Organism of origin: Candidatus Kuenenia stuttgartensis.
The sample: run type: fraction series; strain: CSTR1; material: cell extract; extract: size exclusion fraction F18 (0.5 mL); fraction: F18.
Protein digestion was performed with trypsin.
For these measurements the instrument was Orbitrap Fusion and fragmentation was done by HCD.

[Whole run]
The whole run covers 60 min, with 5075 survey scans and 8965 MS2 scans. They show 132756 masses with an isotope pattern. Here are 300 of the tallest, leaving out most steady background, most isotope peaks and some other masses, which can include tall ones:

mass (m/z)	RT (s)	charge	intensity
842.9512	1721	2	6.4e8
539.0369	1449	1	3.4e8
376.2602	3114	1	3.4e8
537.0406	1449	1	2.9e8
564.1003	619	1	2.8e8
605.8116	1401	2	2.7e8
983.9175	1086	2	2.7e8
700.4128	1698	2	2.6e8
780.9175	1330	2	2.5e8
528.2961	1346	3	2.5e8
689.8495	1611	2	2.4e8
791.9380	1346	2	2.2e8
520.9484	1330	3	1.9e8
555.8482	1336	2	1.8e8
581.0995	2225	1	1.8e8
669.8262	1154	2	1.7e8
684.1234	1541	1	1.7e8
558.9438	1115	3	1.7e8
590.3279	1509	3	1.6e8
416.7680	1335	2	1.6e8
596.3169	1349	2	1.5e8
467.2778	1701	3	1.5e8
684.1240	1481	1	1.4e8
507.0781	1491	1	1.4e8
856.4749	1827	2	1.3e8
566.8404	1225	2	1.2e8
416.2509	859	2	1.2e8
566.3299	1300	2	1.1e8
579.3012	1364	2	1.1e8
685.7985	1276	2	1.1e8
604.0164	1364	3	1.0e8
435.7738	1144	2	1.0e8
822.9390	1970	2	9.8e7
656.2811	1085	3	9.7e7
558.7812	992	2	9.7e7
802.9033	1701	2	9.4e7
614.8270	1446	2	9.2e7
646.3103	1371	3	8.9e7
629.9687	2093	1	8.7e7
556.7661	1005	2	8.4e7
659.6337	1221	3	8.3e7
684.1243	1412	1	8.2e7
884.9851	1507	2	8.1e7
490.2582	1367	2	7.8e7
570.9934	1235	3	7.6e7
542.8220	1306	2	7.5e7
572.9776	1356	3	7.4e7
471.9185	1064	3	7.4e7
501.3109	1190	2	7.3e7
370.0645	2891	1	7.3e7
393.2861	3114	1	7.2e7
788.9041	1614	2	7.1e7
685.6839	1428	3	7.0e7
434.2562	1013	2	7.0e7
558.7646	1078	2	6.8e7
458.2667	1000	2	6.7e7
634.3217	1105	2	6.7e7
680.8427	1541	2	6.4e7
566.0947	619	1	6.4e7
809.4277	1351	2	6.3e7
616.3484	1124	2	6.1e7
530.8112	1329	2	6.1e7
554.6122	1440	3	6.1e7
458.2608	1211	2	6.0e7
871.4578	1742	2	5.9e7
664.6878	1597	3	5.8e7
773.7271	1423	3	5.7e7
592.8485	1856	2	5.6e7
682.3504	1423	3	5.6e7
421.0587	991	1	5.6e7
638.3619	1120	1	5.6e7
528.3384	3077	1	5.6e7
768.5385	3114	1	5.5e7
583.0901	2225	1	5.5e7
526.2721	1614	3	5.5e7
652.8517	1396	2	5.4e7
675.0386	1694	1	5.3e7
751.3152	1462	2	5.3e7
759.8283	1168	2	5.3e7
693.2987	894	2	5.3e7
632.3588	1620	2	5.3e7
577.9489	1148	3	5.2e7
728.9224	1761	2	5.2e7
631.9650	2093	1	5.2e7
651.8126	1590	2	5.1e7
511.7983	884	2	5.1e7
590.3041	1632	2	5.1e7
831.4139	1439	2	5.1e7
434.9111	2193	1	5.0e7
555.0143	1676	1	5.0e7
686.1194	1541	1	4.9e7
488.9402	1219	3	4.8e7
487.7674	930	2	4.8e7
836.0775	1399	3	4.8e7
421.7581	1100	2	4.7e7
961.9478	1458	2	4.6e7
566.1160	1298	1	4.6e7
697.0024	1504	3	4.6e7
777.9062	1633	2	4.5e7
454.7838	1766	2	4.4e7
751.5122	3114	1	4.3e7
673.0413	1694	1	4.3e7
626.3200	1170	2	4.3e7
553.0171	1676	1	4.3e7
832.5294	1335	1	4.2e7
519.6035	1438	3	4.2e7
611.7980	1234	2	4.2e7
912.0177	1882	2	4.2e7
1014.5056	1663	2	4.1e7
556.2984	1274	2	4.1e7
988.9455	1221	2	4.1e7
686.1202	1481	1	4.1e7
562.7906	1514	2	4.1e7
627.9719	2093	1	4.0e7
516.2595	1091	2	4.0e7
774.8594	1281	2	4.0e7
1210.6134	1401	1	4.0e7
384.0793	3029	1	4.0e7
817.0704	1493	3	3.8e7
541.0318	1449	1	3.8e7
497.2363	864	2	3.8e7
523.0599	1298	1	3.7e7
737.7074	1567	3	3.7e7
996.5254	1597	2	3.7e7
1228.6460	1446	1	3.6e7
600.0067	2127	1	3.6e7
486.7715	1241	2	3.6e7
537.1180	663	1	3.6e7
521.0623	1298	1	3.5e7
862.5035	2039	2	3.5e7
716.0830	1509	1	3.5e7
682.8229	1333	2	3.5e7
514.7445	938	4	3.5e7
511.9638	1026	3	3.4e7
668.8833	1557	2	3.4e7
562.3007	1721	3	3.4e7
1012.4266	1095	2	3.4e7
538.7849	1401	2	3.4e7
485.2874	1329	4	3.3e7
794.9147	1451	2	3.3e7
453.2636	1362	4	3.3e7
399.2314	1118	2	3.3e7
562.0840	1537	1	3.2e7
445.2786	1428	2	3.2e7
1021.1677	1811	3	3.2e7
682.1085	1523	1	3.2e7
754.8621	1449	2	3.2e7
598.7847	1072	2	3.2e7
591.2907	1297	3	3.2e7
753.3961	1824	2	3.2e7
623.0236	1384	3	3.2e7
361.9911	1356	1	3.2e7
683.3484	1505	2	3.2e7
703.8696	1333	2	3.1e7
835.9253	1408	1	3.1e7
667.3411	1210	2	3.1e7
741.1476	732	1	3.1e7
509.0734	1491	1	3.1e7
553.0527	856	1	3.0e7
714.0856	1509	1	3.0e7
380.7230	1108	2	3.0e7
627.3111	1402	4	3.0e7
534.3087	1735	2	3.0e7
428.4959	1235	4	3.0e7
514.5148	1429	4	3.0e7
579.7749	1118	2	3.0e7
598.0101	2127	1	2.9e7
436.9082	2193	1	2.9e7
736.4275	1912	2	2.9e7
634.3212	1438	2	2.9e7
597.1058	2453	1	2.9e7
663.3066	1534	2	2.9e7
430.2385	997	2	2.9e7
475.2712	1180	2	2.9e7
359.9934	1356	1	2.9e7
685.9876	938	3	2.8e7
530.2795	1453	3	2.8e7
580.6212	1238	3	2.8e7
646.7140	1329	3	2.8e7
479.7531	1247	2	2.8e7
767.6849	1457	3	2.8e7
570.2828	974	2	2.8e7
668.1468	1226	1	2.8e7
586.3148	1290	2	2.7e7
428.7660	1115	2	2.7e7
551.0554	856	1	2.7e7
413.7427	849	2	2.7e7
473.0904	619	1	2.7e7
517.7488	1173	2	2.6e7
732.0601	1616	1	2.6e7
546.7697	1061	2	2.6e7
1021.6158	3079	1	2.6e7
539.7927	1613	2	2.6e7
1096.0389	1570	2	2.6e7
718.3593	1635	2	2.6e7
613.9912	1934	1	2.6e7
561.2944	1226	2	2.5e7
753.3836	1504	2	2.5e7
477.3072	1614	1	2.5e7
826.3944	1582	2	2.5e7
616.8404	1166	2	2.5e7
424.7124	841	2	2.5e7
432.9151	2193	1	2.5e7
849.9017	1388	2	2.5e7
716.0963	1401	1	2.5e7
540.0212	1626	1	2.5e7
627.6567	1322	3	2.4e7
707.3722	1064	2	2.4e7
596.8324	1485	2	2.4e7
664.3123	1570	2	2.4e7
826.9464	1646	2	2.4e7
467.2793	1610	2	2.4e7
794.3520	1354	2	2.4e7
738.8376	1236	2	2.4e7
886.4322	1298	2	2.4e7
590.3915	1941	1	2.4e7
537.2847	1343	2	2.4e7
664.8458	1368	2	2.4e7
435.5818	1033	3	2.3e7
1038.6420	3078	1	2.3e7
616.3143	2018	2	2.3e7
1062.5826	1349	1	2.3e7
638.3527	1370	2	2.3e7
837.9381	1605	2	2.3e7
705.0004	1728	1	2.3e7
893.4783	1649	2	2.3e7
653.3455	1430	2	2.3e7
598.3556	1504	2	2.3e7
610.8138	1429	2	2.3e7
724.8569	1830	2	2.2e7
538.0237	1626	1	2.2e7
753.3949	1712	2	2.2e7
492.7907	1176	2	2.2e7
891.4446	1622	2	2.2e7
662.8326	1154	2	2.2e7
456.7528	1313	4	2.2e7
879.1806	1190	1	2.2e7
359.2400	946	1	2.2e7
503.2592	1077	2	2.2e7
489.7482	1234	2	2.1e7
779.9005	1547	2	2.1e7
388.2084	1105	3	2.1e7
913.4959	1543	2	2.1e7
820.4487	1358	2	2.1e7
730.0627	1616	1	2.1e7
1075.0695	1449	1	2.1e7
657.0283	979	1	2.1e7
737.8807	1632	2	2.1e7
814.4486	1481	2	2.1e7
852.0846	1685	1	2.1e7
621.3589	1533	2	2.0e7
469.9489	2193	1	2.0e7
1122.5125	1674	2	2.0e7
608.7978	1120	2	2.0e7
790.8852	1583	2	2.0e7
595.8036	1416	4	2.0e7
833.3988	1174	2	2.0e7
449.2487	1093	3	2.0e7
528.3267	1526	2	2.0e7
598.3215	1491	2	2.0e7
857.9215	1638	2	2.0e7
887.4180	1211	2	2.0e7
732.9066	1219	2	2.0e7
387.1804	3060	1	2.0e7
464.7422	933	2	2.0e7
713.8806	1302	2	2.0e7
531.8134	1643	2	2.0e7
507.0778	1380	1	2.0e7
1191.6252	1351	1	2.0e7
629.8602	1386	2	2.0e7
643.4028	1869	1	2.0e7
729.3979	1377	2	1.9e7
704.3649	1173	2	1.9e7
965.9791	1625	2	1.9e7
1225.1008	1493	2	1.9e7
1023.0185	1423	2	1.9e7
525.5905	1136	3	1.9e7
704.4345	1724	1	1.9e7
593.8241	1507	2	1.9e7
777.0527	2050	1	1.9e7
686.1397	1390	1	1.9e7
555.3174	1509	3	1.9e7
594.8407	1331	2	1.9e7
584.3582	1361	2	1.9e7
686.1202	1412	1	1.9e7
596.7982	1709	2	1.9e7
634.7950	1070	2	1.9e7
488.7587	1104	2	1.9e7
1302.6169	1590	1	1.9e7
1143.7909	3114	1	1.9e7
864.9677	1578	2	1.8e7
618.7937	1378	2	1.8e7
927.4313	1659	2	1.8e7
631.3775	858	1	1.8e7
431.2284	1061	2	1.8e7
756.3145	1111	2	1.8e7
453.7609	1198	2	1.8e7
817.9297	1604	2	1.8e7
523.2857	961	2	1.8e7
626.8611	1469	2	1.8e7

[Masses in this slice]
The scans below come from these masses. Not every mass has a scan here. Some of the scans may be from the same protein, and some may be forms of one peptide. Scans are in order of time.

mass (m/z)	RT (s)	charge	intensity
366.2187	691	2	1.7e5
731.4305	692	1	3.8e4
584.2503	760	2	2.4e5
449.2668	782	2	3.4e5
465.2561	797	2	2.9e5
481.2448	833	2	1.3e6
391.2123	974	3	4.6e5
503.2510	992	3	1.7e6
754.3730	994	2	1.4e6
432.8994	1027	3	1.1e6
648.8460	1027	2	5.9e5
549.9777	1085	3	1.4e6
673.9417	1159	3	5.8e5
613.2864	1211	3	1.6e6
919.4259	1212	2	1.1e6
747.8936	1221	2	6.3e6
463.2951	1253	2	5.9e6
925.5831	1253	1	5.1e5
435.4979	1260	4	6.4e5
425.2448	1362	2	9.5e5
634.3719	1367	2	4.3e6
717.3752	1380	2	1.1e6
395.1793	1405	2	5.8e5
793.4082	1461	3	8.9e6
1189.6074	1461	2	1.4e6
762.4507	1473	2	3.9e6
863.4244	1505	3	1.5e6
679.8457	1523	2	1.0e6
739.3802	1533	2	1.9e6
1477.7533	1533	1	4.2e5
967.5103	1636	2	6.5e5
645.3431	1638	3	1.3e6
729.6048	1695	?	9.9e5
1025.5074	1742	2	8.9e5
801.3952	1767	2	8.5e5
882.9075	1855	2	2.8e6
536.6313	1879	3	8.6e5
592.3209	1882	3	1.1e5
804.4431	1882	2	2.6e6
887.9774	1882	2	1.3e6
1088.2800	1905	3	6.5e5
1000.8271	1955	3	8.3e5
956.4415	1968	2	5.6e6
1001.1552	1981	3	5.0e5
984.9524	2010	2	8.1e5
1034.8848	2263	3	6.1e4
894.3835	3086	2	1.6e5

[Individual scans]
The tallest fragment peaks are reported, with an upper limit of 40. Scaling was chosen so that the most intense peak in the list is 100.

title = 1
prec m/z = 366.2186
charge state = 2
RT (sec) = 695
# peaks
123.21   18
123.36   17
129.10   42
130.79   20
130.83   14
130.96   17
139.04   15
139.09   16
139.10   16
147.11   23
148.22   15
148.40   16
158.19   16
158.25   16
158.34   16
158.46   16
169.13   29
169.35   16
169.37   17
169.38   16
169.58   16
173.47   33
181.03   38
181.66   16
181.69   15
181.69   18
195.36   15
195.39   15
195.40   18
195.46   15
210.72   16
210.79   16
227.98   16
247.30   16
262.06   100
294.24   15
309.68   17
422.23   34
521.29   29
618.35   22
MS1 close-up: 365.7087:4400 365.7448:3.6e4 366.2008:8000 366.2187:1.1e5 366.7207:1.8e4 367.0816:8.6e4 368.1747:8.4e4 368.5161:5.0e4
Candidate sequences:
  IPVSSTK (probable)
Peak labels: y1 at 147.11; y4 at 422.23; y5 at 521.29; y6 at 618.35; y6^2 at 309.68; y1-H2O at 129.10

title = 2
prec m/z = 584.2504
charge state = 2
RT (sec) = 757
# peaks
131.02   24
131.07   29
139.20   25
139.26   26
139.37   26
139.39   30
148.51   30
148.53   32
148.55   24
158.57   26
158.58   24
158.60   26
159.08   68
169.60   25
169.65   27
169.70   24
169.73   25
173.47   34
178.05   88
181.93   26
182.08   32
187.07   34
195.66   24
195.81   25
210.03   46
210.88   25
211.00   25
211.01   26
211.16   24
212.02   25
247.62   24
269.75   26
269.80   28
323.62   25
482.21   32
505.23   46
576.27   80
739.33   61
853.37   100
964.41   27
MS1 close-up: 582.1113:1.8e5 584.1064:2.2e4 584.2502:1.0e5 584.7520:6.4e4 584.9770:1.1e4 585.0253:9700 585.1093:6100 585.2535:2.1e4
Candidate sequences:
  DAQNYADQDK (confident)
Peak labels: y4 at 505.23; y5 at 576.27; y6 at 739.33; y7 at 853.37; b2 at 187.07; y8-NH3 at 964.41; y8-H2O^2 at 482.21; a2 at 159.08

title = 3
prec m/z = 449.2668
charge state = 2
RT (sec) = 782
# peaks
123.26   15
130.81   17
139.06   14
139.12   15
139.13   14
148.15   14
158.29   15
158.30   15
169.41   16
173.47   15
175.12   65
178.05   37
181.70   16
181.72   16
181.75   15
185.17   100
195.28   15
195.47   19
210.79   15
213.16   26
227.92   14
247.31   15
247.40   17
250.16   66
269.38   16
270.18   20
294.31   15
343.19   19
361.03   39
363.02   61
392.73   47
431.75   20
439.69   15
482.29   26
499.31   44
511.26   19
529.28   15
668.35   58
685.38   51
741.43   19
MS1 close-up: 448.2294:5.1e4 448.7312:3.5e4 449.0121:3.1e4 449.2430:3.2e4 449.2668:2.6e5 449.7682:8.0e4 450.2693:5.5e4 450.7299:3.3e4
Candidate sequences:
  LVGEPARR (confident)
Peak labels: y1 at 175.12; y4 at 499.31; y4^2 at 250.16; y6 at 685.38; y6^2 at 343.19; y7^2 at 392.73; b2 at 213.16; b3 at 270.18; y4-NH3 at 482.29; y6-NH3 at 668.35; a2 at 185.17

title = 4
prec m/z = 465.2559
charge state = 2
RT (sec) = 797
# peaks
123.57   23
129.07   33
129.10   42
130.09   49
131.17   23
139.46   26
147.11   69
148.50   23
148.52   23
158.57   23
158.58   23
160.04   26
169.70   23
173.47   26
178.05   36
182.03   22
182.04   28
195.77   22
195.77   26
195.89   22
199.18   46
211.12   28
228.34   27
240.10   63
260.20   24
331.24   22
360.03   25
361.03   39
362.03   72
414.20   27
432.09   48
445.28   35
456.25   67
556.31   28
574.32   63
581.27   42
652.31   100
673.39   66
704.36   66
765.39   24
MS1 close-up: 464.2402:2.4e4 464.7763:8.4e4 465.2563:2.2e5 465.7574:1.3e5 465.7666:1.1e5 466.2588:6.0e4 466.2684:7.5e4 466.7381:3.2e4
Candidate sequences:
  QQVENAIK (confident)
Peak labels: y1 at 147.11; y2 at 260.20; y3 at 331.24; y4 at 445.28; y5 at 574.32; y6 at 673.39; y1-H2O at 129.10; y1-NH3 at 130.09; y5-H2O at 556.31; b2-NH3 at 240.10; b5-H2O at 581.27; b6-H2O at 652.31; b7-H2O at 765.39; prec-H2O^2 at 456.25; int VENA at 414.20

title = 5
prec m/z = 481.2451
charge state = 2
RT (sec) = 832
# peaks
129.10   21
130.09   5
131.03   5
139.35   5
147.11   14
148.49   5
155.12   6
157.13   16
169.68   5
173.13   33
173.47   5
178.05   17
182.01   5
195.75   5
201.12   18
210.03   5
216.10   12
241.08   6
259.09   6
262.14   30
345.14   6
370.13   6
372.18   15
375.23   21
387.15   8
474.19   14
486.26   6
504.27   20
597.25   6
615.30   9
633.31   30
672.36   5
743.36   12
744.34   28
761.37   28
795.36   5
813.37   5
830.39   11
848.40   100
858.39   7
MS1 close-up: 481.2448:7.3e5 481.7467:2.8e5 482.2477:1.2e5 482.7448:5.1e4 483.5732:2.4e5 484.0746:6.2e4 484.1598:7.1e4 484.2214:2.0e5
Candidate sequences:
  LSQEEIDK (confident)
Peak labels: y1 at 147.11; y2 at 262.14; y3 at 375.23; y4 at 504.27; y5 at 633.31; y6 at 761.37; y7 at 848.40; b2 at 201.12; y1-H2O at 129.10; y1-NH3 at 130.09; y4-H2O at 486.26; y5-H2O at 615.30; y6-H2O at 743.36; y6-NH3 at 744.34; y6-H2O^2 at 372.18; y7-H2O at 830.39; a2 at 173.13; int SQ at 216.10; int EE-H2O at 241.08; int EE at 259.09; int SQE at 345.14; int QEE at 387.15; int SQEE at 474.19

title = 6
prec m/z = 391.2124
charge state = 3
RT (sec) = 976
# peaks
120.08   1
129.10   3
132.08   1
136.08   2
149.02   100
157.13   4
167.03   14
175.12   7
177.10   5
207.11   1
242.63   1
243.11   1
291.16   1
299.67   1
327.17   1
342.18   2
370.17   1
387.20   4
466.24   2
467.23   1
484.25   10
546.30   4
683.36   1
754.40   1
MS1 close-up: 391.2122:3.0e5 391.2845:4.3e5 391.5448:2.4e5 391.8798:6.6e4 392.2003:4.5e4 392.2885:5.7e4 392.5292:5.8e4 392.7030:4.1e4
Candidate sequences: not identified

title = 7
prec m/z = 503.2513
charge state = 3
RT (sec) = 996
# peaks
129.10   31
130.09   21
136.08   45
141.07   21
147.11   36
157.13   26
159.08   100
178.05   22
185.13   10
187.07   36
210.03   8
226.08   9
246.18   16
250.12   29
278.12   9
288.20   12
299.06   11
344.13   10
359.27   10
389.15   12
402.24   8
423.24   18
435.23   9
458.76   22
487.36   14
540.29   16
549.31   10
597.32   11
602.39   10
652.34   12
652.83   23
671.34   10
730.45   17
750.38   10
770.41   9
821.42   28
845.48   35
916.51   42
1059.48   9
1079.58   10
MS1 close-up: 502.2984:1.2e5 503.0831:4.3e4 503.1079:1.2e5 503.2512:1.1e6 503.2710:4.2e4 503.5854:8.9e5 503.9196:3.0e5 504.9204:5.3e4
Against scan 2, this peptide measures about 340.25 Da heavier. Shared peaks include that scan's b2. Shifted by that mass: scan 2's y4 to 845.48 (y7 here), y5 to 916.51 (y8 here), y6 to 1079.58 (y9 here).
Candidate sequences:
  DAQNYADQDKLVK (confident)
Peak labels: y1 at 147.11; y2 at 246.18; y3 at 359.27; y4 at 487.36; y5 at 602.39; y6 at 730.45; y7 at 845.48; y7^2 at 423.24; y8 at 916.51; y8^2 at 458.76; y9 at 1079.58; y9^2 at 540.29; y10^2 at 597.32; b2 at 187.07; y1-H2O at 129.10; y1-NH3 at 130.09; y11-H2O^2 at 652.34; y11-NH3^2 at 652.83; a2 at 159.08; int NY-CO at 250.12; int NY at 278.12; imm Y at 136.08

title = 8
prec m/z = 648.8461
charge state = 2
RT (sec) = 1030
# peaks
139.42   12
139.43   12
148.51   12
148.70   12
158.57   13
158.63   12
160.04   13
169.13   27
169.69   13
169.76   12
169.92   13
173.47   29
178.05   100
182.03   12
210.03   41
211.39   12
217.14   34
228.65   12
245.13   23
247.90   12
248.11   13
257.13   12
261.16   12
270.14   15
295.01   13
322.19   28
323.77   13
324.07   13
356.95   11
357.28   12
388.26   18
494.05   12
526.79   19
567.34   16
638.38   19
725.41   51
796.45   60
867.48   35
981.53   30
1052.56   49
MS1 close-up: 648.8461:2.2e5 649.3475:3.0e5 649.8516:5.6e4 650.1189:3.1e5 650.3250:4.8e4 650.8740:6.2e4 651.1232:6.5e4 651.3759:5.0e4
Candidate sequences:
  LMANAASAHAAIR (confident)
Peak labels: y5 at 567.34; y6 at 638.38; y7 at 725.41; y8 at 796.45; y9 at 867.48; y10 at 981.53; y11 at 1052.56; y11^2 at 526.79; b2 at 245.13; a2 at 217.14; int ANA at 257.13

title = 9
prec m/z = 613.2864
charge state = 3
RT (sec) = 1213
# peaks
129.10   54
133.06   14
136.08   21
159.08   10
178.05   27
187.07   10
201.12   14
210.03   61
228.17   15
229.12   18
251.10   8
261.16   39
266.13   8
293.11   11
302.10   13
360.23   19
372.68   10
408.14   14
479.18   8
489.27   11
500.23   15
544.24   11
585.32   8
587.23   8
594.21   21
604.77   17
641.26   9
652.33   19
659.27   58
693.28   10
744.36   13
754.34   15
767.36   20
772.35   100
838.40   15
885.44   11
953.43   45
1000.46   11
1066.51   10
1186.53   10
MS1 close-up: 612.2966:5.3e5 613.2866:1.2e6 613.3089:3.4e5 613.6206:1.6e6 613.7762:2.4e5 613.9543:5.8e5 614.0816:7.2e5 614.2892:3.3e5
Candidate sequences:
  GKGGEDDIIDADYEVKN (confident)
Peak labels: y1 at 133.06; y2 at 261.16; y3 at 360.23; y4 at 489.27; y5 at 652.33; y6 at 767.36; y7 at 838.40; y8 at 953.43; y9 at 1066.51; b6 at 544.24; b7 at 659.27; b8 at 772.35; b9 at 885.44; b10 at 1000.46; b12 at 1186.53; b7-H2O at 641.26; b8-H2O at 754.34; a8 at 744.36; int GE-CO at 159.08; int GE at 187.07; int DI-CO at 201.12; int VK at 228.17; int DI at 229.12; int YE at 293.11; int GED at 302.10; int DYE at 408.14; int ADYE at 479.18; imm Y at 136.08

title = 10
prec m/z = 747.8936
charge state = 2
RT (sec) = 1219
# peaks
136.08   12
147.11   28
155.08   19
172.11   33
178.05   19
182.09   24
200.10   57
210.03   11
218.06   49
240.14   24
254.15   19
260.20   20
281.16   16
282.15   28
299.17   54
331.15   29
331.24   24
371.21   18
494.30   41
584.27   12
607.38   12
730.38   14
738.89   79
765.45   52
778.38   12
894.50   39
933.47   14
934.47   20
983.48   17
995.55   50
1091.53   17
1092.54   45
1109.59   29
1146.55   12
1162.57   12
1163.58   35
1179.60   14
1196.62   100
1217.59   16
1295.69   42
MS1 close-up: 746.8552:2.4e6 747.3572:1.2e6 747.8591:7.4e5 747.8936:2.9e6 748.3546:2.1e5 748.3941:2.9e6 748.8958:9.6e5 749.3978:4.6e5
Candidate sequences:
  QAVSNTEGTIYAIK (confident)
Peak labels: y1 at 147.11; y2 at 260.20; y3 at 331.24; y4 at 494.30; y5 at 607.38; y7 at 765.45; y8 at 894.50; y9 at 995.55; y10 at 1109.59; y11 at 1196.62; y12 at 1295.69; b2 at 200.10; b3 at 299.17; y11-NH3 at 1179.60; b2-H2O at 182.09; b3-H2O at 281.16; b3-NH3 at 282.15; b6-NH3 at 584.27; b10-H2O at 983.48; b11-H2O at 1146.55; b12-H2O at 1217.59; a2 at 172.11; prec-H2O^2 at 738.89; imm Y at 136.08
Probable co-eluting peptide: GC[Carbamidomethyl]LAGTGVC[Carbamidomethyl]FVSHK/2 at m/z 746.86, with b2 at 218.06; b3 at 331.15; y3 at 371.21; y8 at 933.47; y10 at 1091.53; y11 at 1162.57

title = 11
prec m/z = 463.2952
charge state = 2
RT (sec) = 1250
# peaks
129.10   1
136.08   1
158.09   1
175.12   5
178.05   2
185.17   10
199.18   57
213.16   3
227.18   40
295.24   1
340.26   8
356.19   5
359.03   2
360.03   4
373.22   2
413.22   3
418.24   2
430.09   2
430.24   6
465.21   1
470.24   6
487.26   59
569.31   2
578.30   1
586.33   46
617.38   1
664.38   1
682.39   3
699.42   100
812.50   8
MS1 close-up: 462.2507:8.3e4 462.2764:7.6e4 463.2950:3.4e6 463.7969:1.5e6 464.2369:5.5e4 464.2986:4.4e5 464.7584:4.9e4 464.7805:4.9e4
Candidate sequences:
  IILVGGPTR (confident)
Peak labels: y1 at 175.12; y3 at 373.22; y4 at 430.24; y5 at 487.26; y6 at 586.33; y7 at 699.42; y8 at 812.50; b2 at 227.18; b3 at 340.26; y1-NH3 at 158.09; y3-NH3 at 356.19; y4-NH3 at 413.22; y5-NH3 at 470.24; y6-NH3 at 569.31; y7-NH3 at 682.39; a2 at 199.18; int LV-CO at 185.17; int LV at 213.16

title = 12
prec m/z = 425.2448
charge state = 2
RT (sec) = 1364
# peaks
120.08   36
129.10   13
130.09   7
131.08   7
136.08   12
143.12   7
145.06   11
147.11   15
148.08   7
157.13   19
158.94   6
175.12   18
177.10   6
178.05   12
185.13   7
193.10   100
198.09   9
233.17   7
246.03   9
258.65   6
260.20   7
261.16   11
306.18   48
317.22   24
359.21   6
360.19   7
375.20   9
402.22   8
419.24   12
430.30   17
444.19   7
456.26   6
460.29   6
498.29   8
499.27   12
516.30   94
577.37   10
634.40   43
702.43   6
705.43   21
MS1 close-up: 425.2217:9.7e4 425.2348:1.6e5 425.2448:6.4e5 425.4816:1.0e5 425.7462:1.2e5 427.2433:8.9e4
Candidate sequences:
  GSAGFLGLK (confident)
Peak labels: y1 at 147.11; y2 at 260.20; y3 at 317.22; y4 at 430.30; y5 at 577.37; y6 at 634.40; y7 at 705.43; b2 at 145.06; y1-H2O at 129.10; y1-NH3 at 130.09; b3-H2O at 198.09; int GFLG at 375.20; imm F at 120.08

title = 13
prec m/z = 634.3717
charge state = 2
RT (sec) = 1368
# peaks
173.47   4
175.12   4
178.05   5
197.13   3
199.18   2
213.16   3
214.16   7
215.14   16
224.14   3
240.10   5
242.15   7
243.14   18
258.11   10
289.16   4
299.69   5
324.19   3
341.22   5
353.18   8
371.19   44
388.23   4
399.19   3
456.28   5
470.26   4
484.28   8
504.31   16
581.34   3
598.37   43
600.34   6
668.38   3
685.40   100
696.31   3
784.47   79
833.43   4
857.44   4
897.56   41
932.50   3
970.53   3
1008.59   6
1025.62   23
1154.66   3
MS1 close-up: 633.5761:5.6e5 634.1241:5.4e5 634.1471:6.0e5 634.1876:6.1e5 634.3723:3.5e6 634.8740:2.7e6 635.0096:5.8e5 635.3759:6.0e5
Candidate sequences:
  IEQLVSPIVNR (confident)
Peak labels: y1 at 175.12; y2 at 289.16; y3 at 388.23; y5 at 598.37; y5^2 at 299.69; y6 at 685.40; y7 at 784.47; y8 at 897.56; y9 at 1025.62; y10 at 1154.66; b2 at 243.14; b3 at 371.19; b4 at 484.28; y5-NH3 at 581.34; y6-NH3 at 668.38; y9-NH3 at 1008.59; y9-H2O^2 at 504.31; b3-H2O at 353.18; a2 at 215.14; a4 at 456.28; int LV at 213.16; int QL-CO at 214.16; int EQ-H2O at 240.10; int QL at 242.15; int EQ at 258.11; int QLV at 341.22; int EQLV at 470.26

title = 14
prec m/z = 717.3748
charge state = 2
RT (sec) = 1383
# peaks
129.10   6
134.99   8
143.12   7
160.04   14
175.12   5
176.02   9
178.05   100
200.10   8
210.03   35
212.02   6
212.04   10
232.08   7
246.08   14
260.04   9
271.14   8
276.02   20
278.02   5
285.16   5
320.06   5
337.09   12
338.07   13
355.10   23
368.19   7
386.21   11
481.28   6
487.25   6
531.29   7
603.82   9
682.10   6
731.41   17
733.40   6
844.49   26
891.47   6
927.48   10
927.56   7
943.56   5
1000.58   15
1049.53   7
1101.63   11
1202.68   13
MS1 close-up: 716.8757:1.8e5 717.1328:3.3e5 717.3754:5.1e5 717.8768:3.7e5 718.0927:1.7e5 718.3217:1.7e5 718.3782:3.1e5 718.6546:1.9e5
Candidate sequences:
  AC[Carbamidomethyl]TTGVISIGEAVR (confident)
Peak labels: y1 at 175.12; y5 at 531.29; y7 at 731.41; y8 at 844.49; y9 at 943.56; y10 at 1000.58; y11 at 1101.63; y12 at 1202.68; b2 at 232.08

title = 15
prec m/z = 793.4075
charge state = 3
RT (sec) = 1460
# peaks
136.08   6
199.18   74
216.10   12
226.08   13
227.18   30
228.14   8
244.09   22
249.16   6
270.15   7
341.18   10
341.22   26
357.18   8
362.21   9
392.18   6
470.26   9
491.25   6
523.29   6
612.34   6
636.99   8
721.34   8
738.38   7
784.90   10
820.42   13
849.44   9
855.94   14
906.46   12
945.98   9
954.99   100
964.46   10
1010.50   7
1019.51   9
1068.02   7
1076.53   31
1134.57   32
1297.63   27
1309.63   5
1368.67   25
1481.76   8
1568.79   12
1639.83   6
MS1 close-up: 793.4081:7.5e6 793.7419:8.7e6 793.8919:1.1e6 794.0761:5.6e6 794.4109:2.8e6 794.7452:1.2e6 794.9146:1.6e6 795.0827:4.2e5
Candidate sequences:
  IINEPTAASLAYGLDKTEESQK (confident)
Peak labels: y3 at 362.21; y4 at 491.25; y6 at 721.34; y7 at 849.44; y8 at 964.46; y10 at 1134.57; y11 at 1297.63; y12 at 1368.67; y13 at 1481.76; y14 at 1568.79; y14^2 at 784.90; y15 at 1639.83; y15^2 at 820.42; y16^2 at 855.94; y17^2 at 906.46; y18^2 at 954.99; y19^2 at 1019.51; y20^2 at 1076.53; b2 at 227.18; b3 at 341.22; b4 at 470.26; y18-H2O^2 at 945.98; y19-H2O^2 at 1010.50; y20-NH3^2 at 1068.02; a2 at 199.18; int SQ at 216.10; int NE-H2O at 226.08; int IN at 228.14; int NE at 244.09; int PTA at 270.15; int PTAA at 341.18; int INE at 357.18; imm Y at 136.08

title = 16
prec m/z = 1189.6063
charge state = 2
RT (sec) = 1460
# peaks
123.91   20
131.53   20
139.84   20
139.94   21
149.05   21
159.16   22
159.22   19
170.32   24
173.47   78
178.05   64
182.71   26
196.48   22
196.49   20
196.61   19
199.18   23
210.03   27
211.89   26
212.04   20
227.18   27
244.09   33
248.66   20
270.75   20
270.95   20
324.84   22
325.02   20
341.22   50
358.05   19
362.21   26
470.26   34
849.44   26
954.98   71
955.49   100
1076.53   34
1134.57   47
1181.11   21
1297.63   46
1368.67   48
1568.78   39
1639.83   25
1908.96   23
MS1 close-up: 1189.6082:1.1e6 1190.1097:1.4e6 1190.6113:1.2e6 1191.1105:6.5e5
Same neutral mass as scan 15, at another charge and at about the same time. The peaks in common include that scan's y7, y10, y11, y12, y14, y15, y18^2 and y20^2.
Candidate sequences:
  IINEPTAASLAYGLDKTEESQK (probable)
Peak labels: y3 at 362.21; y7 at 849.44; y10 at 1134.57; y11 at 1297.63; y12 at 1368.67; y14 at 1568.78; y15 at 1639.83; y18 at 1908.96; y18^2 at 954.98; y20^2 at 1076.53; b2 at 227.18; b3 at 341.22; b4 at 470.26; a2 at 199.18; prec-NH3^2 at 1181.11; int NE at 244.09; y18^2+i at 955.49

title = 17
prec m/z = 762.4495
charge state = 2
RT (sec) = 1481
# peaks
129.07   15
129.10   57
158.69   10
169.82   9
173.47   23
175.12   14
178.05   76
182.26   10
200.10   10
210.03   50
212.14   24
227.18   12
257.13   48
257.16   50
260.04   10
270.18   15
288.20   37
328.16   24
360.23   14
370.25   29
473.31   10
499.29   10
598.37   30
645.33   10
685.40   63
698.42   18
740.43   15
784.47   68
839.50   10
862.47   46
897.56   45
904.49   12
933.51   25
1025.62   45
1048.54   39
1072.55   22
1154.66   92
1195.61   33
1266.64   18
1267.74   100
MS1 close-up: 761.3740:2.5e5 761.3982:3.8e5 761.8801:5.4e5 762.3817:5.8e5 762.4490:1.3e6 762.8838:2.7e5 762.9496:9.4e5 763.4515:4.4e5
Compared with scan 13, the neutral mass is about 256.16 Da heavier. Recurring here: that scan's y1, y5, y6, y7, y8, y9 and y10. Moved by the same mass: that scan's b2 to 499.29 (b4 here), b4 to 740.43 (b6 here).
Candidate sequences:
  [Carbamidomethyl]-AKIEQLVSPIVNR (probable)
Peak labels: y1 at 175.12; y5 at 598.37; y6 at 685.40; y7 at 784.47; y8 at 897.56; y9 at 1025.62; y10 at 1154.66; y11 at 1267.74; y12^2 at 698.42; b1 at 129.07; b2 at 257.16; b3 at 370.25; b4 at 499.29; b6 at 740.43; b7 at 839.50

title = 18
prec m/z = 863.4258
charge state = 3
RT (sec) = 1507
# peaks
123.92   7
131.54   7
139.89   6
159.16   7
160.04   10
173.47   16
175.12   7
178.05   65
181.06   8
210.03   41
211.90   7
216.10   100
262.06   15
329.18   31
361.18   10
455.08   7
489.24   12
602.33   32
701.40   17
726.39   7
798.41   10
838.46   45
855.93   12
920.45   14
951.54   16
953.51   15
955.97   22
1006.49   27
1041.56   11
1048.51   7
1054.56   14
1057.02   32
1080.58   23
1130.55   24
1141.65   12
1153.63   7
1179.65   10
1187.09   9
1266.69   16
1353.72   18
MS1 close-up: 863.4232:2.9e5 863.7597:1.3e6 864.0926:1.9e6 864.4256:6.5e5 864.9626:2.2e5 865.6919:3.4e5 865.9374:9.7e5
Candidate sequences:
  SQIFTTAEDNQSSVEIHVLQGER (confident)
Peak labels: y1 at 175.12; y3 at 361.18; y4 at 489.24; y5 at 602.33; y6 at 701.40; y7 at 838.46; y8 at 951.54; y9 at 1080.58; y10 at 1179.65; y11 at 1266.69; y12 at 1353.72; y14^2 at 798.41; y15^2 at 855.93; y16^2 at 920.45; y17^2 at 955.97; y18^2 at 1006.49; y19^2 at 1057.02; y20^2 at 1130.55; y21^2 at 1187.09; b2 at 216.10; b3 at 329.18; y19-NH3^2 at 1048.51

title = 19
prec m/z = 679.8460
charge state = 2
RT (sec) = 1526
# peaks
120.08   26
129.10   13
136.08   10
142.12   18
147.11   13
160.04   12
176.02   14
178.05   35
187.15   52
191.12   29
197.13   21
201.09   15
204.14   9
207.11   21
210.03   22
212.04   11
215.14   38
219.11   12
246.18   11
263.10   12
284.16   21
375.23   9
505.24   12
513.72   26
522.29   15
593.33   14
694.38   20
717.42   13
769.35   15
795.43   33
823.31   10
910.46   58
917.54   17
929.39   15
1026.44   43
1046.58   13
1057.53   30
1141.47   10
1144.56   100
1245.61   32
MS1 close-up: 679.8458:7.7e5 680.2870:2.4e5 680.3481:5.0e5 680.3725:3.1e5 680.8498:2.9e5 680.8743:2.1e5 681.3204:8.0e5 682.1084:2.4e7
Candidate sequences:
  ITSFDTTAFEVK (confident)
Peak labels: y1 at 147.11; y2 at 246.18; y3 at 375.23; y4 at 522.29; y5 at 593.33; y6 at 694.38; y7 at 795.43; y8 at 910.46; y9 at 1057.53; y10 at 1144.56; y11 at 1245.61; b2 at 215.14; y1-H2O at 129.10; b2-H2O at 197.13; b3-H2O at 284.16; a2 at 187.15; int AF-CO at 191.12; int AF at 219.11; int FD at 263.10; imm F at 120.08

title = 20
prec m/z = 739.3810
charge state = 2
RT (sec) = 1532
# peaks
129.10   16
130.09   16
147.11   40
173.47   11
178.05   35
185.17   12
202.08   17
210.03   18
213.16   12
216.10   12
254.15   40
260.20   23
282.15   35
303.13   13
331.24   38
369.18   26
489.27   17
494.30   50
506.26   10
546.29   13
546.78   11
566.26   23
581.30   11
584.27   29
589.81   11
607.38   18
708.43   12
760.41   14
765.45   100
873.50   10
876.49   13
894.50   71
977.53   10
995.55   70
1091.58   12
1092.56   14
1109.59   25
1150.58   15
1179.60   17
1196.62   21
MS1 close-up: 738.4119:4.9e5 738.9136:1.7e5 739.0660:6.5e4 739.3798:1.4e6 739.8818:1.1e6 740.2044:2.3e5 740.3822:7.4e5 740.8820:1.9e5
Against scan 10, this peptide measures about 17.03 Da lighter. The peaks in common include that scan's y3, y4, y5, y7, y8, y9, y10 and y11. Shifted by that mass: that scan's b3 to 282.15.
Candidate sequences:
  [Gln->pyro-Glu]-QAVSNTEGTIYAIK (confident)
Peak labels: y1 at 147.11; y2 at 260.20; y3 at 331.24; y4 at 494.30; y5 at 607.38; y6 at 708.43; y7 at 765.45; y8 at 894.50; y9 at 995.55; y10 at 1109.59; y11 at 1196.62; b3 at 282.15; b4 at 369.18; b6 at 584.27; y1-H2O at 129.10; y1-NH3 at 130.09; y8-H2O at 876.49; y9-H2O at 977.53; y9-H2O^2 at 489.27; y10-H2O at 1091.58; y10-NH3 at 1092.56; y10-H2O^2 at 546.29; y10-NH3^2 at 546.78; y11-NH3 at 1179.60; y11-H2O^2 at 589.81; b6-H2O at 566.26; a3 at 254.15; int SN at 202.08; int NT at 216.10; int SNT at 303.13

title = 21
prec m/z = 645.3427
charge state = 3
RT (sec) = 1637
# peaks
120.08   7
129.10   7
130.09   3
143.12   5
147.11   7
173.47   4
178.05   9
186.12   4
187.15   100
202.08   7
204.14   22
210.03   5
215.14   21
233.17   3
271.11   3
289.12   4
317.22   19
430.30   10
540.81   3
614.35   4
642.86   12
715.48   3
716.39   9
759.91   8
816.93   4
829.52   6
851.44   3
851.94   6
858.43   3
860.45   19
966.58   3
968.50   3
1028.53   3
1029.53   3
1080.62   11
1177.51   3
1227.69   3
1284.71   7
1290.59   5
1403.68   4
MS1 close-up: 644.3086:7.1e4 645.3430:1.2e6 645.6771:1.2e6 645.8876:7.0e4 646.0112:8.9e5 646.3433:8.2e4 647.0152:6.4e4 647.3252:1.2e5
Candidate sequences:
  TLSNSFGFGGHNATIILGK (confident)
Peak labels: y1 at 147.11; y2 at 204.14; y3 at 317.22; y4 at 430.30; y7 at 715.48; y8 at 829.52; y9 at 966.58; y11 at 1080.62; y11^2 at 540.81; y12 at 1227.69; y12^2 at 614.35; y13 at 1284.71; y13^2 at 642.86; y14^2 at 716.39; y15^2 at 759.91; y16^2 at 816.93; y17^2 at 860.45; b2 at 215.14; b13 at 1290.59; y1-H2O at 129.10; y1-NH3 at 130.09; y2-H2O at 186.12; y17-H2O^2 at 851.44; y17-NH3^2 at 851.94; a2 at 187.15; int SN at 202.08; int SNS-H2O at 271.11; int SNS at 289.12; imm F at 120.08

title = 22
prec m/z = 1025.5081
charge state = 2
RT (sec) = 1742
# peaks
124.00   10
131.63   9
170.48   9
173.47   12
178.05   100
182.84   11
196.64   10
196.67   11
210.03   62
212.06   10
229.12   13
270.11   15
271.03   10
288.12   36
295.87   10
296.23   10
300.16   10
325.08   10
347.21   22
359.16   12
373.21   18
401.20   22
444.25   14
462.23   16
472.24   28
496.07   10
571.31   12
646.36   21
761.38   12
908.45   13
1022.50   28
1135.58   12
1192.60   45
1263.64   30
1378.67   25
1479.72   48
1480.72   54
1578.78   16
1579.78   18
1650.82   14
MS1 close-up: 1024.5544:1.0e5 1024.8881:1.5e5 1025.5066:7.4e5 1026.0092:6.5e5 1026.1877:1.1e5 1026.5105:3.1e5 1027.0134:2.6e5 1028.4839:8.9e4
Candidate sequences:
  ATDIAVTDAGLNFDAIDTAR (confident)
Peak labels: y3 at 347.21; y4 at 462.23; y6 at 646.36; y7 at 761.38; y8 at 908.45; y9 at 1022.50; y10 at 1135.58; y11 at 1192.60; y12 at 1263.64; y13 at 1378.67; y14 at 1479.72; y15 at 1578.78; b3 at 288.12; b4 at 401.20; b5 at 472.24; b6 at 571.31; b3-H2O at 270.11; a4 at 373.21; a5 at 444.25; int DI at 229.12; int DIA at 300.16; y14+i at 1480.72; y15+i at 1579.78

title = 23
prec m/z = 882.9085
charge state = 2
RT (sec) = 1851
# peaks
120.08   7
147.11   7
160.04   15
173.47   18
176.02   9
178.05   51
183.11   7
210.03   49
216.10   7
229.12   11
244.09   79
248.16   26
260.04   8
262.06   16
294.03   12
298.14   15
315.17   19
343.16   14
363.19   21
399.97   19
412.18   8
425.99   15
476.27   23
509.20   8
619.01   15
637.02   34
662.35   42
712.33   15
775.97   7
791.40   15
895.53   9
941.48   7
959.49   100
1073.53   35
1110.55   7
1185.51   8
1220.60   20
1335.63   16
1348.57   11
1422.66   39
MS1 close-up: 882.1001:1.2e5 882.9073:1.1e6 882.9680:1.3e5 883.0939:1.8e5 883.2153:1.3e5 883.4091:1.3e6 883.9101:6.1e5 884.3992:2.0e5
Candidate sequences:
  GGEVSDFNPAEWLDTK (confident)
Peak labels: y1 at 147.11; y2 at 248.16; y3 at 363.19; y4 at 476.27; y5 at 662.35; y6 at 791.40; y8 at 959.49; y9 at 1073.53; y10 at 1220.60; y11 at 1335.63; y12 at 1422.66; b3 at 244.09; b4 at 343.16; y8-H2O at 941.48; b5-H2O at 412.18; a3 at 216.10; a4 at 315.17; int EV at 229.12; int PAE at 298.14; int PAEWLD at 712.33; imm F at 120.08

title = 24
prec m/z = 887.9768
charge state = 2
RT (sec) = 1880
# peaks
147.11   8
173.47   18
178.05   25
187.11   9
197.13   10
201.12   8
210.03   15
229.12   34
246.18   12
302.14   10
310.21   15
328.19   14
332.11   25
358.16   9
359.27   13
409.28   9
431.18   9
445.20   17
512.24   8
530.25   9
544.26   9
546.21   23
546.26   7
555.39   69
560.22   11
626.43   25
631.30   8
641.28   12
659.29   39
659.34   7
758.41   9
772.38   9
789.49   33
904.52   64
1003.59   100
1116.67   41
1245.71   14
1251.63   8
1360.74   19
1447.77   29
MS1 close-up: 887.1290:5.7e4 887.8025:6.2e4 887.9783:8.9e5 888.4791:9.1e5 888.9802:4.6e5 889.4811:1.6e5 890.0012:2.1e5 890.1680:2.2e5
Candidate sequences:
  IDVSDEIVDYAPVIVK (confident)
Peak labels: y1 at 147.11; y2 at 246.18; y3 at 359.27; y5 at 555.39; y6 at 626.43; y7 at 789.49; y8 at 904.52; y9 at 1003.59; y10 at 1116.67; y11 at 1245.71; y12 at 1360.74; y13 at 1447.77; b2 at 229.12; b3 at 328.19; b5 at 530.25; b6 at 659.29; b7 at 772.38; b5-H2O at 512.24; b6-H2O at 641.28; a2 at 201.12; a6 at 631.30; int VS at 187.11; int PV at 197.13; int DVS at 302.14; int PVI at 310.21; int SDE at 332.11; int DEI at 358.16; int PVIV at 409.28; int VSDE at 431.18; int SDEI at 445.20

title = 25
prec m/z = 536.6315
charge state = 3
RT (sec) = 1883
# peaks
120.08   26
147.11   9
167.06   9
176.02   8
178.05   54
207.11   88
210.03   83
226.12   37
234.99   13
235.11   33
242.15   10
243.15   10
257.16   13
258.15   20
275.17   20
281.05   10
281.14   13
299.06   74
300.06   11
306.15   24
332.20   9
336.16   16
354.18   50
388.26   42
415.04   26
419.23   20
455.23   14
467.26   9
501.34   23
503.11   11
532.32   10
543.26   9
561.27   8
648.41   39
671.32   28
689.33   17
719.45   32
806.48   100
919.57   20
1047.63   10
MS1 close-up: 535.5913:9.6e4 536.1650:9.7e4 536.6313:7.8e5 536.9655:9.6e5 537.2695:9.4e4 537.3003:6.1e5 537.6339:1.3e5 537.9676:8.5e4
Candidate sequences:
  SFTPQQISAFILQK (confident)
Peak labels: y1 at 147.11; y2 at 275.17; y3 at 388.26; y4 at 501.34; y5 at 648.41; y6 at 719.45; y7 at 806.48; y8 at 919.57; y9 at 1047.63; b2 at 235.11; b3 at 336.16; b5 at 561.27; b6 at 689.33; y2-H2O at 257.16; y2-NH3 at 258.15; b5-H2O at 543.26; b6-H2O at 671.32; a2 at 207.11; int PQ at 226.12; int QI at 242.15; int SAF at 306.15; int AFI at 332.20; int PQQ at 354.18; int ISAF at 419.23; int TPQQ at 455.23; int PQQI at 467.26; imm F at 120.08

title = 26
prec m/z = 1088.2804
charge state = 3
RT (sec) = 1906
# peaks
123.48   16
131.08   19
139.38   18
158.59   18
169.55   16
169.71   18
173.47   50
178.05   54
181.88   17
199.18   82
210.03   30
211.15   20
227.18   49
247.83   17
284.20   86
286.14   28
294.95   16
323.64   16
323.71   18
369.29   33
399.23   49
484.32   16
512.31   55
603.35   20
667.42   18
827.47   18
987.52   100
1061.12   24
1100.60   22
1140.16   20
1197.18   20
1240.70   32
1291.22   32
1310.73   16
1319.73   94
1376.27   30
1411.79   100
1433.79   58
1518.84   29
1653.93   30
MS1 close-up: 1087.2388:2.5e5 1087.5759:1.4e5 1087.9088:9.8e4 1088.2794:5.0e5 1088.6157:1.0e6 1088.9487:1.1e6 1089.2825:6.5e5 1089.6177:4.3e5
Candidate sequences:
  IIGIDLGTSNSAAAVLIGGKPTIIPSAEGATIGGK (probable)
Peak labels: y3^2 at 131.08; y7 at 603.35; y11 at 987.52; y12 at 1100.60; y15 at 1411.79; y18 at 1653.93; y18^2 at 827.47; y23^2 at 1061.12; y25^2 at 1140.16; y26^2 at 1197.18; y27^2 at 1240.70; y28^2 at 1291.22; y29^2 at 1319.73; y30^2 at 1376.27; y31^2 at 1433.79; y33^2 at 1518.84; b2 at 227.18; b3 at 284.20; b5 at 512.31; y29-H2O^2 at 1310.73; a2 at 199.18; a5 at 484.32; int IP at 211.15; int GID at 286.14; int IGID at 399.23

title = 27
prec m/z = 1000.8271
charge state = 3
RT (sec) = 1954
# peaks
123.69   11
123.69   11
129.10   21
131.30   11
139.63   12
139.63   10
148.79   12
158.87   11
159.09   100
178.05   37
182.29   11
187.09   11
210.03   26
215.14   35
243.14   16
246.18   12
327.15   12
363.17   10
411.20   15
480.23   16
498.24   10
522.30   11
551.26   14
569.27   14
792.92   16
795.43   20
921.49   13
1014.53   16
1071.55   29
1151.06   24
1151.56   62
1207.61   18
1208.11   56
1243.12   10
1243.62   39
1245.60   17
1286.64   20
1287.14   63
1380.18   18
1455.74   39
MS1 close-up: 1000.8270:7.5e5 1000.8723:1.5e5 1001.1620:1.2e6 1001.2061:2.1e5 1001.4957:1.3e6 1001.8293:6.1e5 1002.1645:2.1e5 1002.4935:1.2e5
Compared with scan 19, this peptide measures about 1641.78 Da heavier. Shared peaks include that scan's y2, y4, y7 and y11.
Candidate sequences:
  ELWSALC[Carbamidomethyl]NGESGIKPITSFDTTAFEVK (probable)
Peak labels: y2 at 246.18; y4 at 522.30; y7 at 795.43; y11 at 1245.60; y13 at 1455.74; y21^2 at 1151.06; y22^2 at 1207.61; y23^2 at 1243.12; y24^2 at 1286.64; b2 at 243.14; y1-H2O at 129.10; b3-H2O at 411.20; b4-H2O at 498.24; b5-H2O at 569.27; a2 at 215.14; imm W at 159.09; y21^2+i at 1151.56

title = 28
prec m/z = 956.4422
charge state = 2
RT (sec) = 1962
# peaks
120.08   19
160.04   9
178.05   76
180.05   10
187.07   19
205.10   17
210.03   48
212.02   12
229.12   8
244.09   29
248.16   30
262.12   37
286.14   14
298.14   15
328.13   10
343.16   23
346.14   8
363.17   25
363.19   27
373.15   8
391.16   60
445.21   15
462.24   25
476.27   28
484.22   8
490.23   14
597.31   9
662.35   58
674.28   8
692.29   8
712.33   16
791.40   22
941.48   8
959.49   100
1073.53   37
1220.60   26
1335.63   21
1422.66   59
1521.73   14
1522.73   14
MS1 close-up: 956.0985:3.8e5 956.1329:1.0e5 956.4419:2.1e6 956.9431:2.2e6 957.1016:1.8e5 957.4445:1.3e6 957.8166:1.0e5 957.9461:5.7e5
Relative to scan 23, this peptide measures about 147.07 Da heavier. Recurring here: scan 23's y4, y5, y6, y8, y9, y10, y11 and y12. Moved by the same mass: that scan's b3 to 391.16 (b4 here), b4 to 490.23 (b5 here).
Candidate sequences:
  FGGEVSDFNPAEWLDTK (confident)
Peak labels: y2 at 248.16; y3 at 363.19; y4 at 476.27; y5 at 662.35; y6 at 791.40; y8 at 959.49; y9 at 1073.53; y10 at 1220.60; y11 at 1335.63; y12 at 1422.66; y13 at 1521.73; b2 at 205.10; b3 at 262.12; b4 at 391.16; b5 at 490.23; b7 at 692.29; y8-H2O at 941.48; b4-H2O at 373.15; b7-H2O at 674.28; a4 at 363.17; a5 at 462.24; int GE at 187.07; int EV at 229.12; int GGE at 244.09; int GEV at 286.14; int PAE at 298.14; int GGEV at 343.16; int PAEW at 484.22; int PAEWL at 597.31; int PAEWLD at 712.33; imm F at 120.08; y13+i at 1522.73

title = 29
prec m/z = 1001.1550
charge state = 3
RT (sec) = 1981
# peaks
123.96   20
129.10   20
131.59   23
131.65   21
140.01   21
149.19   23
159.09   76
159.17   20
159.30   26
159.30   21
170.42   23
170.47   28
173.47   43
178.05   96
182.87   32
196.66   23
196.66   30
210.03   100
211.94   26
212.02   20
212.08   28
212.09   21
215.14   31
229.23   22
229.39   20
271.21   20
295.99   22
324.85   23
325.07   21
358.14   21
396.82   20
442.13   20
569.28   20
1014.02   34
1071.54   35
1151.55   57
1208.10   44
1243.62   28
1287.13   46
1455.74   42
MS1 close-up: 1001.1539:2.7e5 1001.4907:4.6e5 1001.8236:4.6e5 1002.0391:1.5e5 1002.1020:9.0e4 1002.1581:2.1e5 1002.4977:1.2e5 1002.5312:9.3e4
Compared with scan 27, this peptide measures about 0.98 Da heavier. Shared peaks include that scan's y13. Moved by the same mass, divided by the ion's charge: that scan's y21^2 to 1151.55, y22^2 to 1208.10, y23^2 to 1243.62, y24^2 to 1287.13.
Candidate sequences:
  ELWSALC[Carbamidomethyl]N[Deamidated]GESGIKPITSFDTTAFEVK (probable)
Peak labels: y13 at 1455.74; y19^2 at 1014.02; y20^2 at 1071.54; y21^2 at 1151.55; y22^2 at 1208.10; y23^2 at 1243.62; y24^2 at 1287.13; y1-H2O at 129.10; b5-H2O at 569.28; a2 at 215.14; imm W at 159.09

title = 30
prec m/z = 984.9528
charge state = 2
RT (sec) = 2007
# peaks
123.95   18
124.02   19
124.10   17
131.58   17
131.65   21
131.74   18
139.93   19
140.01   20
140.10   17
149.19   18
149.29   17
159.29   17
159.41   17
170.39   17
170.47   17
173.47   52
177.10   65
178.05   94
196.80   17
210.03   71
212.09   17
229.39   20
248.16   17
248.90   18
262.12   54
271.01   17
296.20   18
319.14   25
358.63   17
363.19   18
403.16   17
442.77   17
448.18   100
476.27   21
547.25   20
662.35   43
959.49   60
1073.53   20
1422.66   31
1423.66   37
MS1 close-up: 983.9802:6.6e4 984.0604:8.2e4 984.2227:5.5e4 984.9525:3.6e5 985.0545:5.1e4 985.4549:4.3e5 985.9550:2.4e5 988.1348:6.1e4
Relative to scan 28, the neutral mass is about 57.02 Da heavier. Recurring here: that scan's y2, y3, y4, y5, y8, y9 and y12. Shifted by that mass: scan 28's b2 to 262.12, b3 to 319.14, b4 to 448.18, b5 to 547.25.
Candidate sequences:
  [Carbamidomethyl]-FGGEVSDFNPAEWLDTK (likely)
Peak labels: y2 at 248.16; y3 at 363.19; y4 at 476.27; y5 at 662.35; y8 at 959.49; y9 at 1073.53; y12 at 1422.66; b2 at 262.12; b3 at 319.14; b4 at 448.18; b5 at 547.25; a1 at 177.10; y12+i at 1423.66

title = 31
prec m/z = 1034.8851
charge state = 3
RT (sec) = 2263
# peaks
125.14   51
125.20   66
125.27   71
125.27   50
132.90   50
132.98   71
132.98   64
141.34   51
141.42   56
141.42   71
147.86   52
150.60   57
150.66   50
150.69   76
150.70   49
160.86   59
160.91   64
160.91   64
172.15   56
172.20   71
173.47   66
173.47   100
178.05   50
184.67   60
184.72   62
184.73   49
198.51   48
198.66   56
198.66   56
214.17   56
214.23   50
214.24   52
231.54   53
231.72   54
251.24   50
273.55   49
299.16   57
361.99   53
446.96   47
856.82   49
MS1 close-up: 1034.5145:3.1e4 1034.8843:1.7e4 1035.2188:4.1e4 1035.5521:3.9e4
Candidate sequences: unidentified

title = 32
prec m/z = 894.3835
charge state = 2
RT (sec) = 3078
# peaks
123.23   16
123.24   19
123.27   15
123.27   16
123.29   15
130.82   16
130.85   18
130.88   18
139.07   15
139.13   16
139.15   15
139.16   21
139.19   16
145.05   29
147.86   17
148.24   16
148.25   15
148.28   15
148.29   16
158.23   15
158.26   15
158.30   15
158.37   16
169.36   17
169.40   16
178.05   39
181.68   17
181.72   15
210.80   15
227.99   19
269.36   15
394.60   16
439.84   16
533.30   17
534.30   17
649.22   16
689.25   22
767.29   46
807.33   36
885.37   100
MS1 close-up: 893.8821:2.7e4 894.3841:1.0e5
Candidate sequences: no reliable match

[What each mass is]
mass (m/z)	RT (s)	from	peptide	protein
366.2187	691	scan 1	IPVSSTK	fabF
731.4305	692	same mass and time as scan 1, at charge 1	IPVSSTK	fabF
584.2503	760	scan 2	DAQNYADQDK	hsp70
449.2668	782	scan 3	LVGEPARR	hsp70
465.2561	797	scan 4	QQVENAIK	hsp70
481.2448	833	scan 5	LSQEEIDK	hsp70
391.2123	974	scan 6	unknown	-
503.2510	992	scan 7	DAQNYADQDKLVK	hsp70
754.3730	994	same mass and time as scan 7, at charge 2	DAQNYADQDKLVK	hsp70
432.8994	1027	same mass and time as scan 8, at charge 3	LMANAASAHAAIR	fabF
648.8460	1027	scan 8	LMANAASAHAAIR	fabF
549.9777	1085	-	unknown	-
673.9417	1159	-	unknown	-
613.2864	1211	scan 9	GKGGEDDIIDADYEVKN	hsp70
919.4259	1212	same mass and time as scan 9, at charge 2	GKGGEDDIIDADYEVKN	hsp70
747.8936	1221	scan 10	QAVSNTEGTIYAIK	hsp70
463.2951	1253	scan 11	IILVGGPTR	hsp70
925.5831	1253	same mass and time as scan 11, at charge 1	IILVGGPTR	hsp70
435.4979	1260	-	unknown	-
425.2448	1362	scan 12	GSAGFLGLK	cheA
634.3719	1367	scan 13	IEQLVSPIVNR	hsp70
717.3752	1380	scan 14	AC[Carbamidomethyl]TTGVISIGEAVR	fabF
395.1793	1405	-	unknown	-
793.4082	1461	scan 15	IINEPTAASLAYGLDKTEESQK	hsp70
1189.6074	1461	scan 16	IINEPTAASLAYGLDKTEESQK	hsp70
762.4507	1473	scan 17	[Carbamidomethyl]-AKIEQLVSPIVNR	hsp70
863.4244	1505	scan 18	SQIFTTAEDNQSSVEIHVLQGER	hsp70
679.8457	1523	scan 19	ITSFDTTAFEVK	fabF
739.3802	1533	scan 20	[Gln->pyro-Glu]-QAVSNTEGTIYAIK	hsp70
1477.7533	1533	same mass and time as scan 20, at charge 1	[Gln->pyro-Glu]-QAVSNTEGTIYAIK	hsp70
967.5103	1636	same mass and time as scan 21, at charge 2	TLSNSFGFGGHNATIILGK	fabF
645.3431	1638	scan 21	TLSNSFGFGGHNATIILGK	fabF
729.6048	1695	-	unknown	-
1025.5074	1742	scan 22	ATDIAVTDAGLNFDAIDTAR	fabF
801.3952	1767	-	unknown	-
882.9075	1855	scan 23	GGEVSDFNPAEWLDTK	fabF
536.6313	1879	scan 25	SFTPQQISAFILQK	hsp70
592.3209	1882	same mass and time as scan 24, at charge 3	IDVSDEIVDYAPVIVK	cheA
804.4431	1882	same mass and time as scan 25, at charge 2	SFTPQQISAFILQK	hsp70
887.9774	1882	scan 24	IDVSDEIVDYAPVIVK	cheA
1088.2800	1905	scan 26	IIGIDLGTSNSAAAVLIGGKPTIIPSAEGATIGGK	hsp70
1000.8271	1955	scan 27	ELWSALC[Carbamidomethyl]NGESGIKPITSFDTTAFEVK	fabF
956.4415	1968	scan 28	FGGEVSDFNPAEWLDTK	fabF
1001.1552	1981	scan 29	ELWSALC[Carbamidomethyl]N[Deamidated]GESGIKPITSFDTTAFEVK	fabF
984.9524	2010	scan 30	[Carbamidomethyl]-FGGEVSDFNPAEWLDTK (uncertain)	fabF, if the peptide is right
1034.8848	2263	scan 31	unknown	-
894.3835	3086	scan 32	unknown	-

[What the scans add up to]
- Scans 1, 8, 14, 19, 21, 22, 23, 27, 28 and 29: 9 peptides of 3-oxoacyl-[acyl-carrier-protein] synthase 2 (fabF, Q1PYH6, Kuenenia stuttgartiensis). These scans cover residues 24-67, 82-101, 139-151, 164-177, 331-337 and 395-413 of its 414 residues. Scan 30 may belong here too.
- Scans 2, 3, 4, 5, 7, 9, 10, 11, 13, 15, 16, 17, 18, 20, 25 and 26: 14 peptides of Chaperone protein DnaK (hsp70, Q1Q6N6, Kuenenia stuttgartiensis). These scans cover residues 4-38, 53-74, 89-102, 148-169, 279-291, 313-321, 399-421, 483-490, 494-506, 539-546 and 606-622 of its 622 residues.
- Scans 12 and 24: 2 peptides of Chemotaxis protein CheA (cheA, Q1PXP0, Kuenenia stuttgartiensis). These scans cover residues 69-77 and 129-144 of its 606 residues.